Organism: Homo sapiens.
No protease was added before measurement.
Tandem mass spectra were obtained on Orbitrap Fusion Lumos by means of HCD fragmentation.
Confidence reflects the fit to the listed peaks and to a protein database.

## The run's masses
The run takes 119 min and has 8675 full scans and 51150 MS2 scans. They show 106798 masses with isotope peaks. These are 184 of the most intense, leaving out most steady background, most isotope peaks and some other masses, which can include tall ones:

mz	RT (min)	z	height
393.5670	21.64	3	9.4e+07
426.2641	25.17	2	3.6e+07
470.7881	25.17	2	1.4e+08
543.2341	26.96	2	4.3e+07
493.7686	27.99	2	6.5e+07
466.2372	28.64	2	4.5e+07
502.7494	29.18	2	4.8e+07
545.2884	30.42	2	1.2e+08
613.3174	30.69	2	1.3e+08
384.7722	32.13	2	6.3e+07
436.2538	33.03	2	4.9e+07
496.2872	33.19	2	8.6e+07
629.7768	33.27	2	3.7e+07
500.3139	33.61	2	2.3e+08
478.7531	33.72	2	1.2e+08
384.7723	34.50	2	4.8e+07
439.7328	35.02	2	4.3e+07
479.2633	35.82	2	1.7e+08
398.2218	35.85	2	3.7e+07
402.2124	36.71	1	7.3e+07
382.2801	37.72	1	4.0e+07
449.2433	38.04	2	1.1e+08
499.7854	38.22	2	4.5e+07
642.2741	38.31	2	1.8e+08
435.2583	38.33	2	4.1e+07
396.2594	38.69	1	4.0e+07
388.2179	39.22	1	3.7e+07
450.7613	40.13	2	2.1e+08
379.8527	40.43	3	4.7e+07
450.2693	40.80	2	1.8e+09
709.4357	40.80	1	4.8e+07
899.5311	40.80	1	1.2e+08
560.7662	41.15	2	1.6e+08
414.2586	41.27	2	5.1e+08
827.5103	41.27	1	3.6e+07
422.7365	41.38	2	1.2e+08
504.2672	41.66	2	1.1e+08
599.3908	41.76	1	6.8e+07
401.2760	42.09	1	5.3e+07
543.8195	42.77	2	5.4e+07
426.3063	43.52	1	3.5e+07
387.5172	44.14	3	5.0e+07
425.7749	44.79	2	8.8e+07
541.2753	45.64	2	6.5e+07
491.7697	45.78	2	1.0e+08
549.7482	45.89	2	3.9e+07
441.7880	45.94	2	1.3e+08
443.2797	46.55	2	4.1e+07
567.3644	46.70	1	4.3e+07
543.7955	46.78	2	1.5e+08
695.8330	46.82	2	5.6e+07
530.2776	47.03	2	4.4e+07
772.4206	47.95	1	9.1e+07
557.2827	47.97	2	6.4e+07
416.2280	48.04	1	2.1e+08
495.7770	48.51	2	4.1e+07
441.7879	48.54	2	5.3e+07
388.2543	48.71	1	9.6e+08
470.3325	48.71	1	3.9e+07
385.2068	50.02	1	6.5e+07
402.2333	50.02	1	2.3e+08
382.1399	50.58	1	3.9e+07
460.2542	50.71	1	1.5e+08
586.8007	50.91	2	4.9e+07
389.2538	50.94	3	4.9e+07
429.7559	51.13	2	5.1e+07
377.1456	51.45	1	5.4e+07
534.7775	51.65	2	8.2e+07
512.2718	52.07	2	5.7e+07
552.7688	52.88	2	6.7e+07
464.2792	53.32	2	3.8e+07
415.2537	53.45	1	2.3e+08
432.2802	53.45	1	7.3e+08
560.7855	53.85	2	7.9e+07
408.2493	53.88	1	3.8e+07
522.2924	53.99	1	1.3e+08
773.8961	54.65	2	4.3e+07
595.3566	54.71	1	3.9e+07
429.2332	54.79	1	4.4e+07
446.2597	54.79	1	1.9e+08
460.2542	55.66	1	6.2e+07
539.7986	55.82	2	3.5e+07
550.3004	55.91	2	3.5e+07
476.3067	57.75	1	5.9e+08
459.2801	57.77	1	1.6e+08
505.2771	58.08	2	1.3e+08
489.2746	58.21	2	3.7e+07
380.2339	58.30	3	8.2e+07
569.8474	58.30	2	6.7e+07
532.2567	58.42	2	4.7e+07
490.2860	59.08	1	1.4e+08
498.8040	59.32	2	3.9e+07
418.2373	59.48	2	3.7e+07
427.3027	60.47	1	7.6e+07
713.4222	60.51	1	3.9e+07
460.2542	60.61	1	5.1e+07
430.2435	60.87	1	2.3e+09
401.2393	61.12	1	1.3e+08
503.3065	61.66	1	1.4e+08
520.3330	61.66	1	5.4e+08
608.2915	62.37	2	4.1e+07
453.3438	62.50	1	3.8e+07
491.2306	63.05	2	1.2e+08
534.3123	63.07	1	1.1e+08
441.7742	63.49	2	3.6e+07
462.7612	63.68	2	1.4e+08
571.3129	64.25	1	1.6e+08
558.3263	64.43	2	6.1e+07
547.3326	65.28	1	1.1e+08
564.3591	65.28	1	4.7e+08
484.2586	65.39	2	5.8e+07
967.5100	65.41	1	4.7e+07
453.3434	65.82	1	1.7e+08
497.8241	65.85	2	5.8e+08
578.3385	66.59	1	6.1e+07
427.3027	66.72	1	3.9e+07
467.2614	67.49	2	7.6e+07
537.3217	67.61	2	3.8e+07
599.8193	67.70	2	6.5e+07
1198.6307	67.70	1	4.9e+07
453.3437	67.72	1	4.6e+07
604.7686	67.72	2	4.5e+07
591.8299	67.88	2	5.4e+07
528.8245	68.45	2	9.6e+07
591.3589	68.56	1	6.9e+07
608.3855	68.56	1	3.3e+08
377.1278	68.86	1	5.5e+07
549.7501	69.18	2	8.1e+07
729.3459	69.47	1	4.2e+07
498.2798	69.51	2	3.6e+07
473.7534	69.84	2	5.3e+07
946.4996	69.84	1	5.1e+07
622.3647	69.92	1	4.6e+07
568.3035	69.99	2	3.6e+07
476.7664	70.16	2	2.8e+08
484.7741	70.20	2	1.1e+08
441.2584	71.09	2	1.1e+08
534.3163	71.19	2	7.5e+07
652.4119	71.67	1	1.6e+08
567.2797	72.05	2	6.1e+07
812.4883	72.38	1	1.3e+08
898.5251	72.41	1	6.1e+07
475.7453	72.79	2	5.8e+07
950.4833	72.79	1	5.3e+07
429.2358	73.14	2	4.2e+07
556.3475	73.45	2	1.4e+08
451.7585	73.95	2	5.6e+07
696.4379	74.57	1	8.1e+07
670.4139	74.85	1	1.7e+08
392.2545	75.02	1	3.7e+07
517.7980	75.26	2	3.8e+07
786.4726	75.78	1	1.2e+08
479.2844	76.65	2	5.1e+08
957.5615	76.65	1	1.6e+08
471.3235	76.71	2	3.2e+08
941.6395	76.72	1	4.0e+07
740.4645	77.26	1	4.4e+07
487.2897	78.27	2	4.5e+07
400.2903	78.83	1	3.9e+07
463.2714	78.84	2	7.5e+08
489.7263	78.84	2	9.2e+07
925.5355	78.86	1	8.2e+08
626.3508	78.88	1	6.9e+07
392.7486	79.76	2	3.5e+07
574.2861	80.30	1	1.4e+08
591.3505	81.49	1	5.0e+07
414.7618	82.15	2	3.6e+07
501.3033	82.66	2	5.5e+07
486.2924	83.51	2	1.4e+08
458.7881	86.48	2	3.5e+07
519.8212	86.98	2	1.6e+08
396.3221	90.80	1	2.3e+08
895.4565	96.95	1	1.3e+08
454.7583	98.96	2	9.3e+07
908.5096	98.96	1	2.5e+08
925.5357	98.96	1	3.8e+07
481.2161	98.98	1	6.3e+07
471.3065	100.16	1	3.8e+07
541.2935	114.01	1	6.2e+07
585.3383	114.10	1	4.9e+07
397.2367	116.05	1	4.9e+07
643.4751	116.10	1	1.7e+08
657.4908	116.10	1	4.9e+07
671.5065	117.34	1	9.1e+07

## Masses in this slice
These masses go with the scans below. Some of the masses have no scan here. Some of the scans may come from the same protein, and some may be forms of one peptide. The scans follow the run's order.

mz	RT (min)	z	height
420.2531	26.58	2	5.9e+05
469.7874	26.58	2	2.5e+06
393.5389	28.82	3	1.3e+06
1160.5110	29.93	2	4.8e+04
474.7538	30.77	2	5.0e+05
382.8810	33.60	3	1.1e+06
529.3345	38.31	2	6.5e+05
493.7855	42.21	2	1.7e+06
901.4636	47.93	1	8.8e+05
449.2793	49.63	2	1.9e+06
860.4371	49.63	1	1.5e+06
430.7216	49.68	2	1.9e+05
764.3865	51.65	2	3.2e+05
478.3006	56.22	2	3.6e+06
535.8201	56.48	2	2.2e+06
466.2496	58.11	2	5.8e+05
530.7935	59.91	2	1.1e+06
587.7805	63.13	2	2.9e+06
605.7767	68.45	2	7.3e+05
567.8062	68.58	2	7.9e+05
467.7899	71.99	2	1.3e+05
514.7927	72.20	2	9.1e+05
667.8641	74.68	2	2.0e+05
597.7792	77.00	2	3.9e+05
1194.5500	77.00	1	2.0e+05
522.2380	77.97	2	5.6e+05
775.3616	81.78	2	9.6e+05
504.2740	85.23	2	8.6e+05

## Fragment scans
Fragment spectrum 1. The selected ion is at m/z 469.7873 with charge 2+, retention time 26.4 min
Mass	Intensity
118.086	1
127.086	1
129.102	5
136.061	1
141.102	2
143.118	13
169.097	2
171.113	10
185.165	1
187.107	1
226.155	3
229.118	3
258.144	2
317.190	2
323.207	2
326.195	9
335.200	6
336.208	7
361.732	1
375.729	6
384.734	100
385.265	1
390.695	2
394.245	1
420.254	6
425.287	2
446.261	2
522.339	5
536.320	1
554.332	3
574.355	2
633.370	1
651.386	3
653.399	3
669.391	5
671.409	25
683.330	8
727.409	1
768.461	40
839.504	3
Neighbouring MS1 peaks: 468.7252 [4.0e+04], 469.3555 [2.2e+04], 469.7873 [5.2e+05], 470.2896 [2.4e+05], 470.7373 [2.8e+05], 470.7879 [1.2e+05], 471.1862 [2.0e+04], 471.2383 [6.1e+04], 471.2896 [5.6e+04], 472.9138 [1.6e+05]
Fragment annotation: 118.086 [y1], 446.261 [y4], 574.355 [y5], 671.409 [y6], 336.208 [y6++], 768.461 [y7], 384.734 [y7++], 839.504 [y8], 420.254 [y8++], 171.113 [b2], 229.118 [y2-H2O], 653.399 [y6-H2O], 375.729 [y7-H2O++], 143.118 [a2], 141.102 [internal-AP-CO], 169.097 [internal-AP], 226.155 [internal-PK], 258.144 [internal-KE], 323.207 [internal-PPK], 394.245 [internal-APPK], 425.287 [internal-PKAK], 522.339 [internal-PPKAK], 554.332 [internal-PKAKE], 651.386 [internal-PPKAKE]
Peptide call: VAPPKAKEV (prob. 99%)

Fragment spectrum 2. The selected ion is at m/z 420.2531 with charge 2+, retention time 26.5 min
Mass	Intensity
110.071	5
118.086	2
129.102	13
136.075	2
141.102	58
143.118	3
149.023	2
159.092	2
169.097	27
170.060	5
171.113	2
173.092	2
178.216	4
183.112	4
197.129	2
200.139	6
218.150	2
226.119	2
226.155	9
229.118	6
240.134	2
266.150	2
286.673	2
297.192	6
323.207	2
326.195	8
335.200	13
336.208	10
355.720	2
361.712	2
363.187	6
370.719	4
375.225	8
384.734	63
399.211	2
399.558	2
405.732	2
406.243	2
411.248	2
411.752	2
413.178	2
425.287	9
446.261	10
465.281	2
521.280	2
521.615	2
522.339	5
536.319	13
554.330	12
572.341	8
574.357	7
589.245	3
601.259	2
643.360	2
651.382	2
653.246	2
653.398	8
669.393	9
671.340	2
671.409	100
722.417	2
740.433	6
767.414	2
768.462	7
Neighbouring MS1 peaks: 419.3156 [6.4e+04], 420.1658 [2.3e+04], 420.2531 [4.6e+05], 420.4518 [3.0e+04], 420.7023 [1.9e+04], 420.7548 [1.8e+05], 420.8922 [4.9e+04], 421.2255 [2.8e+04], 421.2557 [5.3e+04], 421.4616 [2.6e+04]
Against scan 1, the neutral mass is about 99.07 Da lighter. The peaks in common include scan 1's y1, y4, y5, y6, y6++, y7 and y7++.
Fragment annotation: 118.086 [y1], 375.225 [y3], 446.261 [y4], 574.357 [y5], 671.409 [y6], 336.208 [y6++], 768.462 [y7], 384.734 [y7++], 169.097 [b2], 266.150 [b3], 465.281 [b5], 297.192 [b6++], 722.417 [b7], 361.712 [b7++], 229.118 [y2-H2O], 653.398 [y6-H2O], 141.102 [a2], 411.248 [precursor-H2O++], 200.139 [internal-KA], 226.155 [internal-PK], 323.207 [internal-PPK], 425.287 [internal-PKAK], 522.339 [internal-PPKAK], 554.330 [internal-PKAKE], 651.382 [internal-PPKAKE], 411.752 [precursor-H2O++ M+1]
Peptide call: APPKAKEV (prob. 99%)

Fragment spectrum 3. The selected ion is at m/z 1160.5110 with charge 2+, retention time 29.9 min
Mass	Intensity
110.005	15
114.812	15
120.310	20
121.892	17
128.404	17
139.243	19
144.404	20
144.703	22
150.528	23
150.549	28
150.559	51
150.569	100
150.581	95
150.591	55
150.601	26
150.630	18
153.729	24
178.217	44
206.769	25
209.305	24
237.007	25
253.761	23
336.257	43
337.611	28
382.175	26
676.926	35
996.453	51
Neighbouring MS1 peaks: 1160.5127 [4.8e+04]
Fragment annotation: no assignments
Peptide call: no confident match

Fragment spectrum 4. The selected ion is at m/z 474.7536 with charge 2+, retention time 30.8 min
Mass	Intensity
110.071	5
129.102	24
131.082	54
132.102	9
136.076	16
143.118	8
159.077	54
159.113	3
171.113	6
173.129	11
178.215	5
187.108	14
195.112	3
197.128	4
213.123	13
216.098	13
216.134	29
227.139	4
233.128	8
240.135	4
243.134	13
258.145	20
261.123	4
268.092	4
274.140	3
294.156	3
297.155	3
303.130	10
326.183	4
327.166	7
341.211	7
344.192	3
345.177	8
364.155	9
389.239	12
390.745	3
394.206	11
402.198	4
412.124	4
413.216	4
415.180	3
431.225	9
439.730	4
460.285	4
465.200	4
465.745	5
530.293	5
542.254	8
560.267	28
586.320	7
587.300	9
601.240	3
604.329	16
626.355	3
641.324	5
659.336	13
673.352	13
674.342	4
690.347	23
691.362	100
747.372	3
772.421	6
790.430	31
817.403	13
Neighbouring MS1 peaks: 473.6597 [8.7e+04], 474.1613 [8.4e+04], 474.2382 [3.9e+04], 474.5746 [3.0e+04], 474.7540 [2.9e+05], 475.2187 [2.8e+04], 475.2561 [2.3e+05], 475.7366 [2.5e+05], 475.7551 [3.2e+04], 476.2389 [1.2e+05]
Fragment annotation: 132.102 [y1], 389.239 [y3], 604.329 [y5], 691.362 [y6], 790.430 [y7], 159.077 [b2], 258.145 [b3], 345.177 [b4], 560.267 [b6], 817.403 [b8], 243.134 [y2-H2O], 586.320 [y5-H2O], 587.300 [y5-NH3], 294.156 [y5-NH3++], 673.352 [y6-H2O], 772.421 [y7-H2O], 240.135 [b3-H2O], 327.166 [b4-H2O], 542.254 [b6-H2O], 131.082 [a2], 465.745 [precursor-H2O++], 143.118 [internal-AV-CO], 159.113 [internal-VS-CO], 171.113 [internal-AV], 187.108 [internal-VS], 216.098 [internal-SQ], 216.134 [internal-SK], 303.130 [internal-SQS], 326.183 [internal-QSK-H2O], 344.192 [internal-QSK], 402.198 [internal-VSQS], 431.225 [internal-SQSK]
Peptide call: SAVSQSKEL (prob. 98%)

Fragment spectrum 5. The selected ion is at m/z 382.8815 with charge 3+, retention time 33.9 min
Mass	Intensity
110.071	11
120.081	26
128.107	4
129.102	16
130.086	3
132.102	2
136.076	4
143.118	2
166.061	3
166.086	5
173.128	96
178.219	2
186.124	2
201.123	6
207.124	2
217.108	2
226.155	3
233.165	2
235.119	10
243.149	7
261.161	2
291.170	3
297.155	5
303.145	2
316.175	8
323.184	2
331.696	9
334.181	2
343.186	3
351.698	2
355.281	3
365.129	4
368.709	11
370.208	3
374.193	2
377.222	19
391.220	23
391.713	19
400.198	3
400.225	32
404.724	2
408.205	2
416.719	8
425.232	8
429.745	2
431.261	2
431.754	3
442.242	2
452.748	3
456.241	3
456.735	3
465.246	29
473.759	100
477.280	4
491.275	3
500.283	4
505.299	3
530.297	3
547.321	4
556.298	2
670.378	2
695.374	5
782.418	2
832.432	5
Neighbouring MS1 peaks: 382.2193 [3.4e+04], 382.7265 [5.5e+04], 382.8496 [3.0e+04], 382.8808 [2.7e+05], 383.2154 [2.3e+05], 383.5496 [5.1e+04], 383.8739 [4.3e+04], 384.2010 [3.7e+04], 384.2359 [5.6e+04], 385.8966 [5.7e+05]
Fragment annotation: 166.086 [y1], 303.145 [y2], 400.198 [y3], 556.298 [y4], 425.232 [y6++], 473.759 [y7++], 316.175 [y7+++], 530.297 [y8++], 201.123 [b2], 491.275 [b8++], 695.374 [y5-NH3], 832.432 [y6-NH3], 416.719 [y6-NH3++], 465.246 [y7-NH3++], 173.128 [a2], 207.124 [internal-PH-CO], 235.119 [internal-PH], 391.220 [internal-PHR], 547.321 [internal-PHRR], 110.071 [Imm-H], 120.081 [Imm-F]
Peptide call: SLPHRRPHF (prob. 99%)

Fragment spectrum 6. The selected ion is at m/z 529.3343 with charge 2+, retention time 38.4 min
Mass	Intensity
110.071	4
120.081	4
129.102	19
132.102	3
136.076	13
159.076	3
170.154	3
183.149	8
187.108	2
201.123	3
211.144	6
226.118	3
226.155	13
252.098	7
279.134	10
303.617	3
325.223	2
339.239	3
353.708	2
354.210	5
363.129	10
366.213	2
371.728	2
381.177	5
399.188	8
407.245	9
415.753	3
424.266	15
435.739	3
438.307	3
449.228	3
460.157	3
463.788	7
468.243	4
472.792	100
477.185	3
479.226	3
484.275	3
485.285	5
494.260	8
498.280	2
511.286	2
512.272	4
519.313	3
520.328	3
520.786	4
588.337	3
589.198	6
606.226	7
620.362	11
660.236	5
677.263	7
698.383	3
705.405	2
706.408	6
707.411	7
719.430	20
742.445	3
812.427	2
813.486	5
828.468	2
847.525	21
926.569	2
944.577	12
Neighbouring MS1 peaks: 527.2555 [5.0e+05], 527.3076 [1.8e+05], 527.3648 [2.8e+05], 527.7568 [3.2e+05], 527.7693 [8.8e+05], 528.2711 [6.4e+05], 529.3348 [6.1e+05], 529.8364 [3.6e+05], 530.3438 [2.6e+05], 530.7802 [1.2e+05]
Fragment annotation: 132.102 [y1], 519.313 [y5], 620.362 [y6], 719.430 [y7], 847.525 [y8], 424.266 [y8++], 944.577 [y9], 472.792 [y9++], 211.144 [b2], 339.239 [b3], 438.307 [b4], 926.569 [b9], 463.788 [b9++], 415.753 [y8-NH3++], 325.223 [b6-H2O++], 183.149 [a2], 520.328 [precursor-H2O++], 159.076 [internal-SA], 201.123 [internal-VT], 226.155 [internal-PK]
Peptide call: IPKVTKTSAL (prob. 99%)

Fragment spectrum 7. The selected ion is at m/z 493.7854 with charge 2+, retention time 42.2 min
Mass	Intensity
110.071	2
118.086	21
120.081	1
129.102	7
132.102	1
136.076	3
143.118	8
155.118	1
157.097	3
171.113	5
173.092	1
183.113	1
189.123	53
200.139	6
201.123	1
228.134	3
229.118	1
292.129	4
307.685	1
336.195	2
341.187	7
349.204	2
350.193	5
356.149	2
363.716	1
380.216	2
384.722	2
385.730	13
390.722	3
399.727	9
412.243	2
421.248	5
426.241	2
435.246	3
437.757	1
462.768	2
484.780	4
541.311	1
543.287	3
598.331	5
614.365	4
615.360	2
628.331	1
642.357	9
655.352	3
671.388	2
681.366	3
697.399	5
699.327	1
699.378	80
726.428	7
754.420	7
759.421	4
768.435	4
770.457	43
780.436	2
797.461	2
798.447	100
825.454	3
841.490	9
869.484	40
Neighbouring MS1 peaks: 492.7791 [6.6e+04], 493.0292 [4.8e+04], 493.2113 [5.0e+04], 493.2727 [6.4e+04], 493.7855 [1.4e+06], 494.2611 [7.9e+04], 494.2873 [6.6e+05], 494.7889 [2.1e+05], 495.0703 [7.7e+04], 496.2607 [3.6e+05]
Fragment annotation: 118.086 [y1], 189.123 [y2], 543.287 [b5], 642.357 [b6], 699.378 [b7], 350.193 [b7++], 798.447 [b8], 399.727 [b8++], 869.484 [b9], 435.246 [b9++], 770.457 [y8-H2O], 385.730 [y8-H2O++], 681.366 [b7-H2O], 341.187 [b7-H2O++], 780.436 [b8-H2O], 390.722 [b8-H2O++], 426.241 [b9-H2O++], 171.113 [a2], 614.365 [a6], 841.490 [a9], 484.780 [precursor-H2O++], 129.102 [internal-VG-CO], 157.097 [internal-VG], 183.113 [internal-TV-H2O], 201.123 [internal-TV], 228.134 [internal-GVA], 541.311 [internal-PRSTV], 598.331 [internal-PRSTVG]
Peptide call: TPRSTVGVAV (prob. 99%)

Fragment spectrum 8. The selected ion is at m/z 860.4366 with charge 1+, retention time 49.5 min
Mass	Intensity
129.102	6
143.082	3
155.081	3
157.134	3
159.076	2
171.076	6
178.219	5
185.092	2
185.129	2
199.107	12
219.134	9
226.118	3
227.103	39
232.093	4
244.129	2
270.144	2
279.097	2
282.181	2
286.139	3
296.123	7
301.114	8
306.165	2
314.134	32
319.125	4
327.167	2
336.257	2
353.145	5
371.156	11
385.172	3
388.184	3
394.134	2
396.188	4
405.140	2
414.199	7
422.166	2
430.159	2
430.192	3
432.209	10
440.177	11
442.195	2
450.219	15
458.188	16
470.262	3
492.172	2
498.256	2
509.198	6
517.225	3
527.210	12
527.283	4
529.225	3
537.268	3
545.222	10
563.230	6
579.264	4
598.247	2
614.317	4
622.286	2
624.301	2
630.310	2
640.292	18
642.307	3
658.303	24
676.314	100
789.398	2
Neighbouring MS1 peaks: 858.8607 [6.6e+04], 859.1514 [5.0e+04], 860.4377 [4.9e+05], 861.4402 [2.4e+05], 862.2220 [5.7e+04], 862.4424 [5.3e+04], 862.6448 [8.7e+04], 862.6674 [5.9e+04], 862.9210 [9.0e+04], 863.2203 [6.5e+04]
Fragment annotation: 219.134 [y2], 306.165 [y3], 450.219 [y5], 579.264 [y6], 676.314 [y7], 789.398 [y8], 185.129 [b2], 282.181 [b3], 498.256 [b5], 642.307 [b7], 432.209 [y5-H2O], 658.303 [y7-H2O], 537.268 [b6-H2O], 624.301 [b7-H2O], 157.134 [a2], 470.262 [a5], 614.317 [a7], 232.093 [internal-SGS], 296.123 [internal-PES-H2O], 314.134 [internal-PES], 319.125 [internal-SGSS], 371.156 [internal-PESG], 458.188 [internal-PESGS], 545.222 [internal-PESGSS]
Peptide call: ALPESGSSL (prob. 99%)

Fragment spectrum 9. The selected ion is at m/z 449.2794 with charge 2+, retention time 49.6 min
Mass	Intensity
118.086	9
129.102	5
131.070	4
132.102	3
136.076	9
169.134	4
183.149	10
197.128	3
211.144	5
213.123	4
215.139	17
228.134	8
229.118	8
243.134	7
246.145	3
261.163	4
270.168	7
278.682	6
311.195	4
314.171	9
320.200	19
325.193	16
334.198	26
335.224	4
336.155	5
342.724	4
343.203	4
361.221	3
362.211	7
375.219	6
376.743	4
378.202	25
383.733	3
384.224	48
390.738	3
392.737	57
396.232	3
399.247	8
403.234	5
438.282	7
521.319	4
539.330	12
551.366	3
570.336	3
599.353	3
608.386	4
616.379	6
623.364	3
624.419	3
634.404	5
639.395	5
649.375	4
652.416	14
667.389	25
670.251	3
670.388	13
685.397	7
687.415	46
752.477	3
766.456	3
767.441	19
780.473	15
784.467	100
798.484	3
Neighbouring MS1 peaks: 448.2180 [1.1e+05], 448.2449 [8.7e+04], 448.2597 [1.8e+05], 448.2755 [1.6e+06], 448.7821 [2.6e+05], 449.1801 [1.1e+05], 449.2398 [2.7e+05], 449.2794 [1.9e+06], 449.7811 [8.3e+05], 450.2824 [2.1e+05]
Fragment annotation: 118.086 [y1], 246.145 [y2], 616.379 [y5], 687.415 [y6], 784.467 [y7], 392.737 [y7++], 211.144 [b2], 438.282 [b4], 551.366 [b5], 652.416 [b6], 780.473 [b7], 390.738 [b7++], 228.134 [y2-H2O], 229.118 [y2-NH3], 599.353 [y5-NH3], 670.388 [y6-NH3], 766.456 [y7-H2O], 767.441 [y7-NH3], 383.733 [y7-H2O++], 384.224 [y7-NH3++], 634.404 [b6-H2O], 183.149 [a2], 624.419 [a6], 752.477 [a7], 197.128 [internal-LT-H2O], 215.139 [internal-LT], 539.330 [internal-PARLT], 667.389 [internal-PARLTQ]
Peptide call: LPARLTQV (prob. 99%)

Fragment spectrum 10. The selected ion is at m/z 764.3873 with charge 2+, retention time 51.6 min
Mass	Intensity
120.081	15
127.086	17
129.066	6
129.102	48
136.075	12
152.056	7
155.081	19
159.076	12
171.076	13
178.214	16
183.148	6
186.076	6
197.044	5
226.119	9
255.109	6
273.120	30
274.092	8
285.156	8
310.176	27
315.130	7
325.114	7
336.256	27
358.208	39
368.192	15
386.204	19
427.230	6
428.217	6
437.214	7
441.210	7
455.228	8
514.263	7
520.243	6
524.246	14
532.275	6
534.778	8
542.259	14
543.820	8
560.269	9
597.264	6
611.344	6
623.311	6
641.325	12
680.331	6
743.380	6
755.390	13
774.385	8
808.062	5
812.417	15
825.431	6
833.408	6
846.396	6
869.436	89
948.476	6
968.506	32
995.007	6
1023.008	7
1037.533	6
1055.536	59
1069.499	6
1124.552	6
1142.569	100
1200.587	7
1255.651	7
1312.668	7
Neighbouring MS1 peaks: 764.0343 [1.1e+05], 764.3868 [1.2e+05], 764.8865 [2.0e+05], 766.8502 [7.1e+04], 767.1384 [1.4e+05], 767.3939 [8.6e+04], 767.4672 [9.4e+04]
Fragment annotation: 310.176 [y2], 611.344 [y5], 755.390 [y7], 812.417 [y8], 869.436 [y9], 968.506 [y10], 1055.536 [y11], 1142.569 [y12], 1255.651 [y13], 1312.668 [y14], 159.076 [b2], 273.120 [b4], 386.204 [b5], 560.269 [b7], 1037.533 [y11-H2O], 1124.552 [y12-H2O], 255.109 [b4-H2O], 368.192 [b5-H2O], 455.228 [b6-H2O], 542.259 [b7-H2O], 641.325 [b8-H2O], 1200.587 [b15-H2O], 358.208 [a5], 532.275 [a7], 285.156 [internal-GGGL], 136.075 [Imm-Y]
Peptide call: TGGGLSSVGGGSSTIKY (prob. 99%)

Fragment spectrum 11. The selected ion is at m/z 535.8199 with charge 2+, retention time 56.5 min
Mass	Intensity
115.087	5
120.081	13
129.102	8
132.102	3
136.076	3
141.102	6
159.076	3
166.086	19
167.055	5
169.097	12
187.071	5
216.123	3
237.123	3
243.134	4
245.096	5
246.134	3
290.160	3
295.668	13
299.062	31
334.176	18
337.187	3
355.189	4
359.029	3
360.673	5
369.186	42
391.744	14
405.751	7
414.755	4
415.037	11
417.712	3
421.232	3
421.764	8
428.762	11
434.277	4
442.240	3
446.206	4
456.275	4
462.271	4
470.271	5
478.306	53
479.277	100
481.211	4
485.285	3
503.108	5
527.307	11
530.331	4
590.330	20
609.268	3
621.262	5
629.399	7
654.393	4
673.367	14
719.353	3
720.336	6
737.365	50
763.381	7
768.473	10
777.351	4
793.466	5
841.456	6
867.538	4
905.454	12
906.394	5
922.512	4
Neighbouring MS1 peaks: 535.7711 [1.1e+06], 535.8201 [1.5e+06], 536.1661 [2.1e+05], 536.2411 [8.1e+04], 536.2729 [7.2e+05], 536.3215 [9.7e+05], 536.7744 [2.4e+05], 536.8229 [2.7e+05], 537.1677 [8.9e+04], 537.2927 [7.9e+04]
Fragment annotation: 132.102 [y1], 530.331 [y4], 629.399 [y5], 478.306 [y8++], 187.071 [b2], 442.240 [b4], 654.393 [b6], 405.751 [b7++], 470.271 [b8++], 243.134 [y2-H2O], 768.473 [y6-NH3], 867.538 [y7-NH3], 434.277 [y7-NH3++], 793.466 [b7-NH3], 922.512 [b8-NH3], 159.076 [a2], 527.307 [precursor-NH3++]
Peptide call: DAVRVLREI (prob. 99%)
Probable second peptide in the scan: KYGIQM(ox)PAF/2 at m/z 535.77, with 166.086 [y1], 237.123 [y2], 334.176 [y3], 462.271 [b4], 481.211 [y4], 590.330 [b5], 609.268 [y5], 737.365 [b6], 905.454 [b8]

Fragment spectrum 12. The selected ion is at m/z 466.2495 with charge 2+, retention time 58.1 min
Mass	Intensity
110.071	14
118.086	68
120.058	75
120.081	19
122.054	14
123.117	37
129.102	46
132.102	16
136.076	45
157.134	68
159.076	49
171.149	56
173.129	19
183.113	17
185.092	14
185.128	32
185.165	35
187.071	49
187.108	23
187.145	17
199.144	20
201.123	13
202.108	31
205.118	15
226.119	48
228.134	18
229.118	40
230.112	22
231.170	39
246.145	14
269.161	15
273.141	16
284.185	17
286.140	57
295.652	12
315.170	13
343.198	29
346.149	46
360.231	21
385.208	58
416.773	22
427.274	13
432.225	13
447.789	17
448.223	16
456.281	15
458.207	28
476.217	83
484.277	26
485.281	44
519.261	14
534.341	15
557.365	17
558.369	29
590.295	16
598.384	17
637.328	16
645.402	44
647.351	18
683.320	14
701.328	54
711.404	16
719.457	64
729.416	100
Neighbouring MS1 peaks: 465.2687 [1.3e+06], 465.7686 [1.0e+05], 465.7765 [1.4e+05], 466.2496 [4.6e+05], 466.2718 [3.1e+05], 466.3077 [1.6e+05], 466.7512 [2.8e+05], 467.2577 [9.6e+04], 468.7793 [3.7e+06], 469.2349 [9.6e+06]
Fragment annotation: 118.086 [y1], 231.170 [y2], 456.281 [y4], 185.128 [b2], 476.217 [b5], 701.328 [b7], 458.207 [b5-H2O], 637.328 [b7-CH4SO], 683.320 [b7-H2O], 157.134 [a2], 448.223 [a5]
Peptide call: ALM(ox)GSPQLV (prob. 99%)

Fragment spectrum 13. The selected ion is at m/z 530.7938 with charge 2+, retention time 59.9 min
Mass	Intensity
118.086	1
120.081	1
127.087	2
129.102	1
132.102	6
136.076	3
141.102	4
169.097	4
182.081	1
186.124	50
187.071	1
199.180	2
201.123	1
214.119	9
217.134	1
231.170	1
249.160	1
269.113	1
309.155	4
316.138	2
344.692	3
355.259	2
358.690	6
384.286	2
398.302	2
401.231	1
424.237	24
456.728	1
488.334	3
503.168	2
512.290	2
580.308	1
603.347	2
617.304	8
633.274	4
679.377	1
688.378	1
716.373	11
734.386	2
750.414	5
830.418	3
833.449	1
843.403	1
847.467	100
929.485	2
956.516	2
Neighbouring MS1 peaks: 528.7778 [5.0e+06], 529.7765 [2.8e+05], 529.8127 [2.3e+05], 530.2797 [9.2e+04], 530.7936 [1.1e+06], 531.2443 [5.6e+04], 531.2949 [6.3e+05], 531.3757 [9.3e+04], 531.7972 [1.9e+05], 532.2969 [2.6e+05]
Fragment annotation: 132.102 [y1], 231.170 [y2], 603.347 [y5], 750.414 [y6], 847.467 [y7], 424.237 [y7++], 214.119 [b2], 830.418 [b7], 929.485 [b8], 456.728 [b8-NH3++], 186.124 [a2], 401.231 [internal-PFR], 617.304 [internal-PFRSE], 716.373 [internal-PFRSEV], 120.081 [Imm-F]
Peptide call: NVPFRSEVL (prob. 99%)

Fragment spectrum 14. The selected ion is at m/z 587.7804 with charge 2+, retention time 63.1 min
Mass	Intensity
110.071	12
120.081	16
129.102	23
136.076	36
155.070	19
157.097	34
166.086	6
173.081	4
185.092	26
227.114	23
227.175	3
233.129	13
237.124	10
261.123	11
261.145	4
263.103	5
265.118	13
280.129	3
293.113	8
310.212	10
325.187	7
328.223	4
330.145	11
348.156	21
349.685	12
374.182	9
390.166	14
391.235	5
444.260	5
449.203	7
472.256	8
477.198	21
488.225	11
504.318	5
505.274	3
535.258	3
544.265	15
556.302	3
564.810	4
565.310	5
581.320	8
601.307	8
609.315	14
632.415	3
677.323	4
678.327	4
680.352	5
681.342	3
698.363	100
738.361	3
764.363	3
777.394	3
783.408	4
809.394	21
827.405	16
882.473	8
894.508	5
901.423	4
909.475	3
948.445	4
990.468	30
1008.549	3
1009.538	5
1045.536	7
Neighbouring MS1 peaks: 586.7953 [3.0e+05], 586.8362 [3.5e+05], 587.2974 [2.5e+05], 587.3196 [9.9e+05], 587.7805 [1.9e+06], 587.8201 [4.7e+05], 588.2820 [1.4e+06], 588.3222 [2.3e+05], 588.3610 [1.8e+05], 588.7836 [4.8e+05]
Fragment annotation: 227.114 [y2], 374.182 [y3], 488.225 [y4], 601.307 [y5], 698.363 [y6], 349.685 [y6++], 827.405 [y7], 990.468 [y8], 544.265 [y9++], 185.092 [b2], 348.156 [b3], 477.198 [b4], 948.445 [b8], 681.342 [y6-NH3], 809.394 [y7-H2O], 535.258 [y9-H2O++], 330.145 [b3-H2O], 157.097 [a2], 449.203 [a4], 233.129 [internal-PY-CO], 261.123 [internal-PY], 265.118 [internal-YE-CO], 293.113 [internal-YE], 325.187 [internal-PLN], 390.166 [internal-PYE], 472.256 [internal-PLNF], 609.315 [internal-PLNFH], 110.071 [Imm-H], 120.081 [Imm-F], 136.076 [Imm-Y]
Peptide call: SPYEPLNFHA (prob. 99%)

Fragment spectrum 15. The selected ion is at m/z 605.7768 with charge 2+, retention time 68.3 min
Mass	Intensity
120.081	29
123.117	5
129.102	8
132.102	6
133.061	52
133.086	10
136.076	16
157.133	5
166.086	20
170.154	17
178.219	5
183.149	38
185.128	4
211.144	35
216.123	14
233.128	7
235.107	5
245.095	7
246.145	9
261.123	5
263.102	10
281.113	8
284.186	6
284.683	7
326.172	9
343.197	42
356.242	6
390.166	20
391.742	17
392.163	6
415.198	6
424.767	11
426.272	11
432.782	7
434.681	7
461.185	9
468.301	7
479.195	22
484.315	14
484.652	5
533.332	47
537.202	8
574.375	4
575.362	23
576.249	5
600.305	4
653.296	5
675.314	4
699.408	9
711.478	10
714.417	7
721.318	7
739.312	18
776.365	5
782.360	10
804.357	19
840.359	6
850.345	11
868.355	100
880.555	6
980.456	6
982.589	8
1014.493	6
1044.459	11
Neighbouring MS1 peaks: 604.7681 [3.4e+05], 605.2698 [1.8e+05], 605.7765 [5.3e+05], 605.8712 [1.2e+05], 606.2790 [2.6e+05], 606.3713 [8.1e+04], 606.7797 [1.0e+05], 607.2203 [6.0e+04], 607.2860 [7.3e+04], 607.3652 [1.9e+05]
Fragment annotation: 133.061 [y1], 246.145 [y2], 343.197 [y3], 245.095 [b2], 392.163 [b3], 479.195 [b4], 576.249 [b5], 739.312 [b6], 868.355 [b7], 326.172 [y3-NH3], 415.198 [b4-CH4SO], 461.185 [b4-H2O], 675.314 [b6-CH4SO], 804.357 [b7-CH4SO], 850.345 [b7-H2O], 1014.493 [b9-CH4SO], 840.359 [a7], 390.166 [internal-PYE], 600.305 [internal-PYEPL], 721.318 [internal-PFSPYE], 120.081 [Imm-F], 136.076 [Imm-Y]
Peptide call: M(ox)PFSPYEPLN (prob. 99%)

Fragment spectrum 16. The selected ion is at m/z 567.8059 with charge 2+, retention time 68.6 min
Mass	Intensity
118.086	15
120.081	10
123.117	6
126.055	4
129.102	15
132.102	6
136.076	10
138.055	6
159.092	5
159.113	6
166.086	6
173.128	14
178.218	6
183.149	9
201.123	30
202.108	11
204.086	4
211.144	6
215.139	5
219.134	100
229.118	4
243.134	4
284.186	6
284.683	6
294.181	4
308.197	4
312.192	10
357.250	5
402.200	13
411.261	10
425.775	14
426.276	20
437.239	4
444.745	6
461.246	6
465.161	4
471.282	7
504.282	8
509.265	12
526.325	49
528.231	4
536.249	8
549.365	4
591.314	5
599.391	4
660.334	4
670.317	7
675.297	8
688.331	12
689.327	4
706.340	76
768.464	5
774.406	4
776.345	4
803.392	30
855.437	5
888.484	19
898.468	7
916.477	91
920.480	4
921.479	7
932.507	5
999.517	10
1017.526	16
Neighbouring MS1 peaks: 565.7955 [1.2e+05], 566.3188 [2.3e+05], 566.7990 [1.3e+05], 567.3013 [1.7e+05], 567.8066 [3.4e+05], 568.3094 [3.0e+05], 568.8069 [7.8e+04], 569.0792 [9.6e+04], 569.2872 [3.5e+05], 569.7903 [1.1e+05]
Fragment annotation: 118.086 [y1], 219.134 [y2], 504.282 [b4], 591.314 [b5], 706.340 [b6], 803.392 [b7], 402.200 [b7++], 916.477 [b8], 1017.526 [b9], 509.265 [b9++], 201.123 [y2-H2O], 411.261 [y4-H2O], 688.331 [b6-H2O], 898.468 [b8-H2O], 999.517 [b9-H2O], 888.484 [a8], 183.149 [internal-PI-CO], 211.144 [internal-PI], 215.139 [internal-IT], 294.181 [internal-PIT-H2O], 312.192 [internal-PIT], 465.161 [internal-FDSD], 120.081 [Imm-F]
Peptide call: KLFDSDPITV (prob. 99%)

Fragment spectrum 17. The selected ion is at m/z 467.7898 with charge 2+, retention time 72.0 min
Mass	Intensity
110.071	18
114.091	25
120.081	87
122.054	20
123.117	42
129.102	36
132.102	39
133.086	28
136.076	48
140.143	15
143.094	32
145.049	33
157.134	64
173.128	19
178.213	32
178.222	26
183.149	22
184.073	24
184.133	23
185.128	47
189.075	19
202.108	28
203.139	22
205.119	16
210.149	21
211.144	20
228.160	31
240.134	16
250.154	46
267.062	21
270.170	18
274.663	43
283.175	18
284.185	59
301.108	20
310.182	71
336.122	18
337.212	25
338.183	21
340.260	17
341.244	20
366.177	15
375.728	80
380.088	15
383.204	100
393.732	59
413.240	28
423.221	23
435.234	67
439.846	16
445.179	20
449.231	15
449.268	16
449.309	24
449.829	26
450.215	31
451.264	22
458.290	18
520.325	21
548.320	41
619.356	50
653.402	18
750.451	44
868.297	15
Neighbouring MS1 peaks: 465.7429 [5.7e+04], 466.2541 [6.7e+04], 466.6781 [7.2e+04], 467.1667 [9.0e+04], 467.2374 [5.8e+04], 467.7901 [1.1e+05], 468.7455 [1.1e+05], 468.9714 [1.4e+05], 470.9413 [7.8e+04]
Fragment annotation: 132.102 [y1], 203.139 [y2], 653.402 [y6], 750.451 [y7], 375.728 [y7++], 185.128 [b2], 619.356 [b6], 310.182 [b6++], 114.091 [y1-H2O], 157.134 [a2], 338.183 [internal-LSH], 435.234 [internal-PLSH], 451.264 [internal-LSHL], 548.320 [internal-PLSHL], 110.071 [Imm-H]
Peptide call: LAPLSHLAL (prob. 98%)

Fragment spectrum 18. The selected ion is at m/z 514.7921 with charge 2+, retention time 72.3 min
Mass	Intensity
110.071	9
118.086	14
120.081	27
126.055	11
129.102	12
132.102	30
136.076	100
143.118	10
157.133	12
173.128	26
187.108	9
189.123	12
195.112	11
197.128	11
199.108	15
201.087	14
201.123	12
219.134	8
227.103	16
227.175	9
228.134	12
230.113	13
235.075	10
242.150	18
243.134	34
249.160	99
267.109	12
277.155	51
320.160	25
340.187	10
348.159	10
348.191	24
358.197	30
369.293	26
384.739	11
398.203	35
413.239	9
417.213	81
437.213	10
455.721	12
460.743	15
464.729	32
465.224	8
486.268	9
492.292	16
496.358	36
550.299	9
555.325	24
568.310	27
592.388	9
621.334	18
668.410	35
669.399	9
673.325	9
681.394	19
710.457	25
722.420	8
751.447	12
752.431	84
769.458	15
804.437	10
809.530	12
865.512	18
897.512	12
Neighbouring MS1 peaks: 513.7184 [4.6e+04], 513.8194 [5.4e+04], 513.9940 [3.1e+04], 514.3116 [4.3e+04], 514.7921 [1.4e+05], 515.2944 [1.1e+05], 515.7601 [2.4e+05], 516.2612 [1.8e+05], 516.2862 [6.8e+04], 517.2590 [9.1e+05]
Fragment annotation: 132.102 [y1], 398.203 [y3], 568.310 [y5], 681.394 [y6], 752.431 [y7], 865.512 [y8], 277.155 [b2], 348.191 [b3], 243.134 [y2-H2O], 550.299 [y5-H2O], 249.160 [a2], 242.150 [internal-AIG], 437.213 [internal-GIHE], 110.071 [Imm-H], 136.076 [Imm-Y]
Peptide call: YLAIGIHEL (prob. 99%)

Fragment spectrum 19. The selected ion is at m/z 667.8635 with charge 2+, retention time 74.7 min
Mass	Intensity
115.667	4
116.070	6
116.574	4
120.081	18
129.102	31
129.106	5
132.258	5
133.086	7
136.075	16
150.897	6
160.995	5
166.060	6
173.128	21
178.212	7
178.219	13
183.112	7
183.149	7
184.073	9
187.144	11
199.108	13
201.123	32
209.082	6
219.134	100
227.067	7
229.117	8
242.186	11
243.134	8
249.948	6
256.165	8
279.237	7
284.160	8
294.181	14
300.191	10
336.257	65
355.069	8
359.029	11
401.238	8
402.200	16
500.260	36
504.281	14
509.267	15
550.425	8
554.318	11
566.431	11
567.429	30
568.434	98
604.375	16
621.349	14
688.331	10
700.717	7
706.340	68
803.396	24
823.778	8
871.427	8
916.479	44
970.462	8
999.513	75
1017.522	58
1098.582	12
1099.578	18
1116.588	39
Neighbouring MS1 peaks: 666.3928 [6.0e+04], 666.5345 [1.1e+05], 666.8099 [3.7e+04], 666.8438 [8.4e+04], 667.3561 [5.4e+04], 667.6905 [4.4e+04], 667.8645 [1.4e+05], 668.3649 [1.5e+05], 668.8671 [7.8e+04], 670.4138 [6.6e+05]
Compared with scan 16, this peptide measures about 200.12 Da heavier. Recurring here: that scan's b4, b6, b7, b7++, b8, b9, b9++ and y2.
Fragment annotation: 219.134 [y2], 242.186 [b2], 504.281 [b4], 706.340 [b6], 803.396 [b7], 402.200 [b7++], 916.479 [b8], 1017.522 [b9], 509.267 [b9++], 1116.588 [b10], 201.123 [y2-H2O], 300.191 [y3-H2O], 401.238 [y4-H2O], 688.331 [b6-H2O], 999.513 [b9-H2O], 500.260 [b9-H2O++], 1098.582 [b10-H2O], 120.081 [Imm-F]
Peptide call: KLFDSDPITVTV (prob. 99%)

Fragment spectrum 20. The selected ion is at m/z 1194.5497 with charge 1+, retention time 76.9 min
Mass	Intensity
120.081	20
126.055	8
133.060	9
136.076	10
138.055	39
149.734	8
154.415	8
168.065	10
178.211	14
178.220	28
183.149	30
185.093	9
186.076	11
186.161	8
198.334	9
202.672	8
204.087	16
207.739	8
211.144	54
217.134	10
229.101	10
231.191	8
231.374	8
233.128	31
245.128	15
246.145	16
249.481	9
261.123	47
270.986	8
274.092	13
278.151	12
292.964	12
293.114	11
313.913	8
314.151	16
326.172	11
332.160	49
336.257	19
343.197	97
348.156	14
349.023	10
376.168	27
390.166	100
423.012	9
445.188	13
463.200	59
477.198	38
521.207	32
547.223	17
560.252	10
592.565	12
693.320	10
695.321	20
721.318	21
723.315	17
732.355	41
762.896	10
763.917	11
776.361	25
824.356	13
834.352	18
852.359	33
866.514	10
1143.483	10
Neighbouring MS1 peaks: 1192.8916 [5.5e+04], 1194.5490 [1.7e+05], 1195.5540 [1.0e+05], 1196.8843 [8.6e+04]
Relative to scan 15, the neutral mass is about 16.00 Da lighter. The peaks in common include that scan's y1, y2 and y3. Moved by the same mass: that scan's b2 to 229.101, b3 to 376.168, b4 to 463.200, b5 to 560.252, b6 to 723.315.
Fragment annotation: 133.060 [y1], 246.145 [y2], 343.197 [y3], 732.355 [y6], 229.101 [b2], 376.168 [b3], 463.200 [b4], 560.252 [b5], 723.315 [b6], 852.359 [b7], 834.352 [b7-H2O], 695.321 [a6], 314.151 [internal-PFS-H2O], 332.160 [internal-PFS], 348.156 [internal-SPY], 390.166 [internal-PYE], 477.198 [internal-SPYE], 721.318 [internal-PFSPYE], 120.081 [Imm-F], 136.076 [Imm-Y]
Peptide call: MPFSPYEPLN (prob. 99%)

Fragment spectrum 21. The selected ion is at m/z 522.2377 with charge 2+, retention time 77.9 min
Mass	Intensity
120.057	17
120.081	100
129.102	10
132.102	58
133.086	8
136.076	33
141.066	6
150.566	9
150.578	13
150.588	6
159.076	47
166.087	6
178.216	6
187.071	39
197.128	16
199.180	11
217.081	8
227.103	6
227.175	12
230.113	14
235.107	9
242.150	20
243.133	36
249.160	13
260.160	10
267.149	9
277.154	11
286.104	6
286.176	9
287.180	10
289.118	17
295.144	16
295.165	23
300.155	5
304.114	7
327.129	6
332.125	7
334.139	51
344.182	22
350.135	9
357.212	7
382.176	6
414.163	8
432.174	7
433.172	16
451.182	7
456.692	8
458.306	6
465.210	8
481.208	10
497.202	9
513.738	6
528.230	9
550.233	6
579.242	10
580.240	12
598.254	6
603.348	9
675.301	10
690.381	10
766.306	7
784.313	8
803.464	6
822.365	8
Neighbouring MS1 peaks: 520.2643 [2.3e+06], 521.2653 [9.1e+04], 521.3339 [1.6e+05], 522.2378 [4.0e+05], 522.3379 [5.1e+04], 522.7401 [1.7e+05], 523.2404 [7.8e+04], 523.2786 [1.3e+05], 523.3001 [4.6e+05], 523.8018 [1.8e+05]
Fragment annotation: 132.102 [y1], 260.160 [y2], 187.071 [b2], 334.139 [b3], 481.208 [b4], 784.313 [b7], 242.150 [y2-H2O], 243.133 [y2-NH3], 344.182 [y3-NH3], 550.233 [b5-H2O], 766.306 [b7-H2O], 159.076 [a2], 217.081 [internal-DT], 230.113 [internal-TQ], 235.107 [internal-FS], 267.149 [internal-FF-CO], 286.104 [internal-SDT-H2O], 295.144 [internal-FF], 304.114 [internal-SDT], 332.125 [internal-FSD-H2O], 350.135 [internal-FSD], 382.176 [internal-FFS], 432.174 [internal-SDTQ], 451.182 [internal-FSDT], 497.202 [internal-FFSD], 120.081 [Imm-F]
Peptide call: DAFFSDTQI (prob. 99%)

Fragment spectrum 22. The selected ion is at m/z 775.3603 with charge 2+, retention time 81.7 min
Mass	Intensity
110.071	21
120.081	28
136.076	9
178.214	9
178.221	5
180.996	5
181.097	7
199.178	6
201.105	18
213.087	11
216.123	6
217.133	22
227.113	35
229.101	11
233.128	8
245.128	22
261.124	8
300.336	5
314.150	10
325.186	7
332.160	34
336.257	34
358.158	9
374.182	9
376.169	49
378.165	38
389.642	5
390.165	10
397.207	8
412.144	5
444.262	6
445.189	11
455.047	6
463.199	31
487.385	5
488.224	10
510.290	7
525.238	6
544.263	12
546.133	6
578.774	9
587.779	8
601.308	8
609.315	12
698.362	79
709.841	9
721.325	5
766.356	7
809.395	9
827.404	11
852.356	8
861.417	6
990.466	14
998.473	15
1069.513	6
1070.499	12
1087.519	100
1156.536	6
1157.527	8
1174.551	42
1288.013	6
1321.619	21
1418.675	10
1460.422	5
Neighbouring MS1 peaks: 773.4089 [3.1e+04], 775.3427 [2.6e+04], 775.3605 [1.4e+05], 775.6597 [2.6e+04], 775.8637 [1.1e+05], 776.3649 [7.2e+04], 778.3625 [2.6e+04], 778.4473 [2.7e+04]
Against scan 20, the neutral mass is about 355.16 Da heavier. The peaks in common include that scan's b2, b3, b4 and b7. Moved by the same mass: scan 20's y1 to 488.224 (y4 here), y2 to 601.308 (y5 here), y3 to 698.362 (y6 here), y6 to 1087.519 (y9 here).
Fragment annotation: 227.113 [y2], 374.182 [y3], 488.224 [y4], 601.308 [y5], 698.362 [y6], 827.404 [y7], 990.466 [y8], 1087.519 [y9], 544.263 [y9++], 1174.551 [y10], 587.779 [y10++], 1321.619 [y11], 1418.675 [y12], 709.841 [y12++], 229.101 [b2], 376.169 [b3], 463.199 [b4], 852.356 [b7], 809.395 [y7-H2O], 1069.513 [y9-H2O], 1070.499 [y9-NH3], 1156.536 [y10-H2O], 1157.527 [y10-NH3], 578.774 [y10-H2O++], 358.158 [b3-H2O], 445.189 [b4-H2O], 201.105 [a2], 766.356 [precursor-H2O++], 217.133 [internal-PF-CO], 233.128 [internal-PY-CO], 245.128 [internal-PF], 261.124 [internal-PY], 314.150 [internal-PFS-H2O], 325.186 [internal-PLN], 332.160 [internal-PFS], 390.165 [internal-PYE], 609.315 [internal-PLNFH], 110.071 [Imm-H], 120.081 [Imm-F], 136.076 [Imm-Y]
Peptide call: MPFSPYEPLNFHA (prob. 99%)

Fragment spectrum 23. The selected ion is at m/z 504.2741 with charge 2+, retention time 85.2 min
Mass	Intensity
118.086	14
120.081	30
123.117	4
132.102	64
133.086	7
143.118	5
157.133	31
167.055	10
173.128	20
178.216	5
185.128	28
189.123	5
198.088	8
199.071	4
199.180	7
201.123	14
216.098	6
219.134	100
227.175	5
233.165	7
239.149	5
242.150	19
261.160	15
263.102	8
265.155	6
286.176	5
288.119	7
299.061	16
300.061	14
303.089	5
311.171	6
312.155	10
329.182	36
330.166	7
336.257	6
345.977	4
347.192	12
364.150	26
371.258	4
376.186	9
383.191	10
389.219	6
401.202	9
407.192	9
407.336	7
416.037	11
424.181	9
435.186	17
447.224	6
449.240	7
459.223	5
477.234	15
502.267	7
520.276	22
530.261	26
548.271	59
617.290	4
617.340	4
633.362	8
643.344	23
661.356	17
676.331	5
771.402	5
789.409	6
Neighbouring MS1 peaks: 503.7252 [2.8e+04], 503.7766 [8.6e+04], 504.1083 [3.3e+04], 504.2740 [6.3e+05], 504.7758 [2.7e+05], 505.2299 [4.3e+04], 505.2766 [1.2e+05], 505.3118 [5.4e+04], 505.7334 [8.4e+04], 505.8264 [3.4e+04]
Fragment annotation: 132.102 [y1], 219.134 [y2], 347.192 [y3], 185.128 [b2], 286.176 [b3], 401.202 [b4], 548.271 [b5], 661.356 [b6], 789.409 [b7], 201.123 [y2-H2O], 329.182 [y3-H2O], 330.166 [y3-NH3], 383.191 [b4-H2O], 530.261 [b5-H2O], 643.344 [b6-H2O], 771.402 [b7-H2O], 157.133 [a2], 520.276 [a5], 633.362 [a6], 198.088 [internal-QS-H2O], 216.098 [internal-QS], 233.165 [internal-FI-CO], 242.150 [internal-IQ], 261.160 [internal-FI], 263.102 [internal-DF], 288.119 [internal-ATD], 364.150 [internal-TDF], 376.186 [internal-DFI], 389.219 [internal-FIQ], 435.186 [internal-ATDF], 477.234 [internal-TDFI], 120.081 [Imm-F]
Peptide call: LATDFIQSL (prob. 98%)

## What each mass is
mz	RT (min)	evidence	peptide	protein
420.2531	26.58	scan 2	APPKAKEV	ADH6
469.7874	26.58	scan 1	VAPPKAKEV	ADH6
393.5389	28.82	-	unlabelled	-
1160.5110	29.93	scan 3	unlabelled	-
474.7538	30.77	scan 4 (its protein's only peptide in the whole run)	SAVSQSKEL	SKIL (rests on one peptide)
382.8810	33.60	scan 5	SLPHRRPHF	CLU
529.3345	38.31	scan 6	IPKVTKTSAL	DMXL2
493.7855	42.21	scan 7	TPRSTVGVAV	KLHL5
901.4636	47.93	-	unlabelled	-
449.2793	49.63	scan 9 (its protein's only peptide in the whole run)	LPARLTQV	CEP68 (rests on one peptide)
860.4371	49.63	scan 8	ALPESGSSL	TMEM242
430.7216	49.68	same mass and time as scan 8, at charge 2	ALPESGSSL	TMEM242
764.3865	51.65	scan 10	TGGGLSSVGGGSSTIKY	KRT6B (or a close relative), a contaminant
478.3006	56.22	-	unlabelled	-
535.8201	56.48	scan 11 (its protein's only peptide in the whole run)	DAVRVLREI	DVL3 (or a close relative) (rests on one peptide)
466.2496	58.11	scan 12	ALM(ox)GSPQLV	JUP
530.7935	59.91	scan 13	NVPFRSEVL	LCP2
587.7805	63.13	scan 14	SPYEPLNFHA	CLU
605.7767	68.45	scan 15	M(ox)PFSPYEPLN	CLU
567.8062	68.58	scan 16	KLFDSDPITV	CLU
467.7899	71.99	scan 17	LAPLSHLAL	HAL
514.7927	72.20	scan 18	YLAIGIHEL	HAL
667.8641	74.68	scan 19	KLFDSDPITVTV	CLU
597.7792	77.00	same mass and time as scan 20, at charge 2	MPFSPYEPLN	CLU
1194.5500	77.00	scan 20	MPFSPYEPLN	CLU
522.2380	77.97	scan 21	DAFFSDTQI	DMXL2
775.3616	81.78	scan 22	MPFSPYEPLNFHA	CLU
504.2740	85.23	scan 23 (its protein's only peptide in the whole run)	LATDFIQSL	STK17B (rests on one peptide)

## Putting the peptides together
- Scans 1 and 2: 2 peptides of Alcohol dehydrogenase 6 (ADH6, P28332). These scans cover residues 29-37 of its 368 residues.
- Scans 5, 14, 15, 16, 19, 20 and 22: 6 peptides of Clusterin (CLU, P10909). These scans cover residues 210-218, 230-242 and 408-419 of its 449 residues.
- Scans 6 and 21: 2 peptides of DmX-like protein 2 (DMXL2, Q8TDJ6). These scans cover residues 1908-1917 and 2488-2496 of its 3036 residues.
- Scans 17 and 18: 2 peptides of Histidine ammonia-lyase (HAL, P42357). These scans cover residues 257-265 and 455-463 of its 657 residues.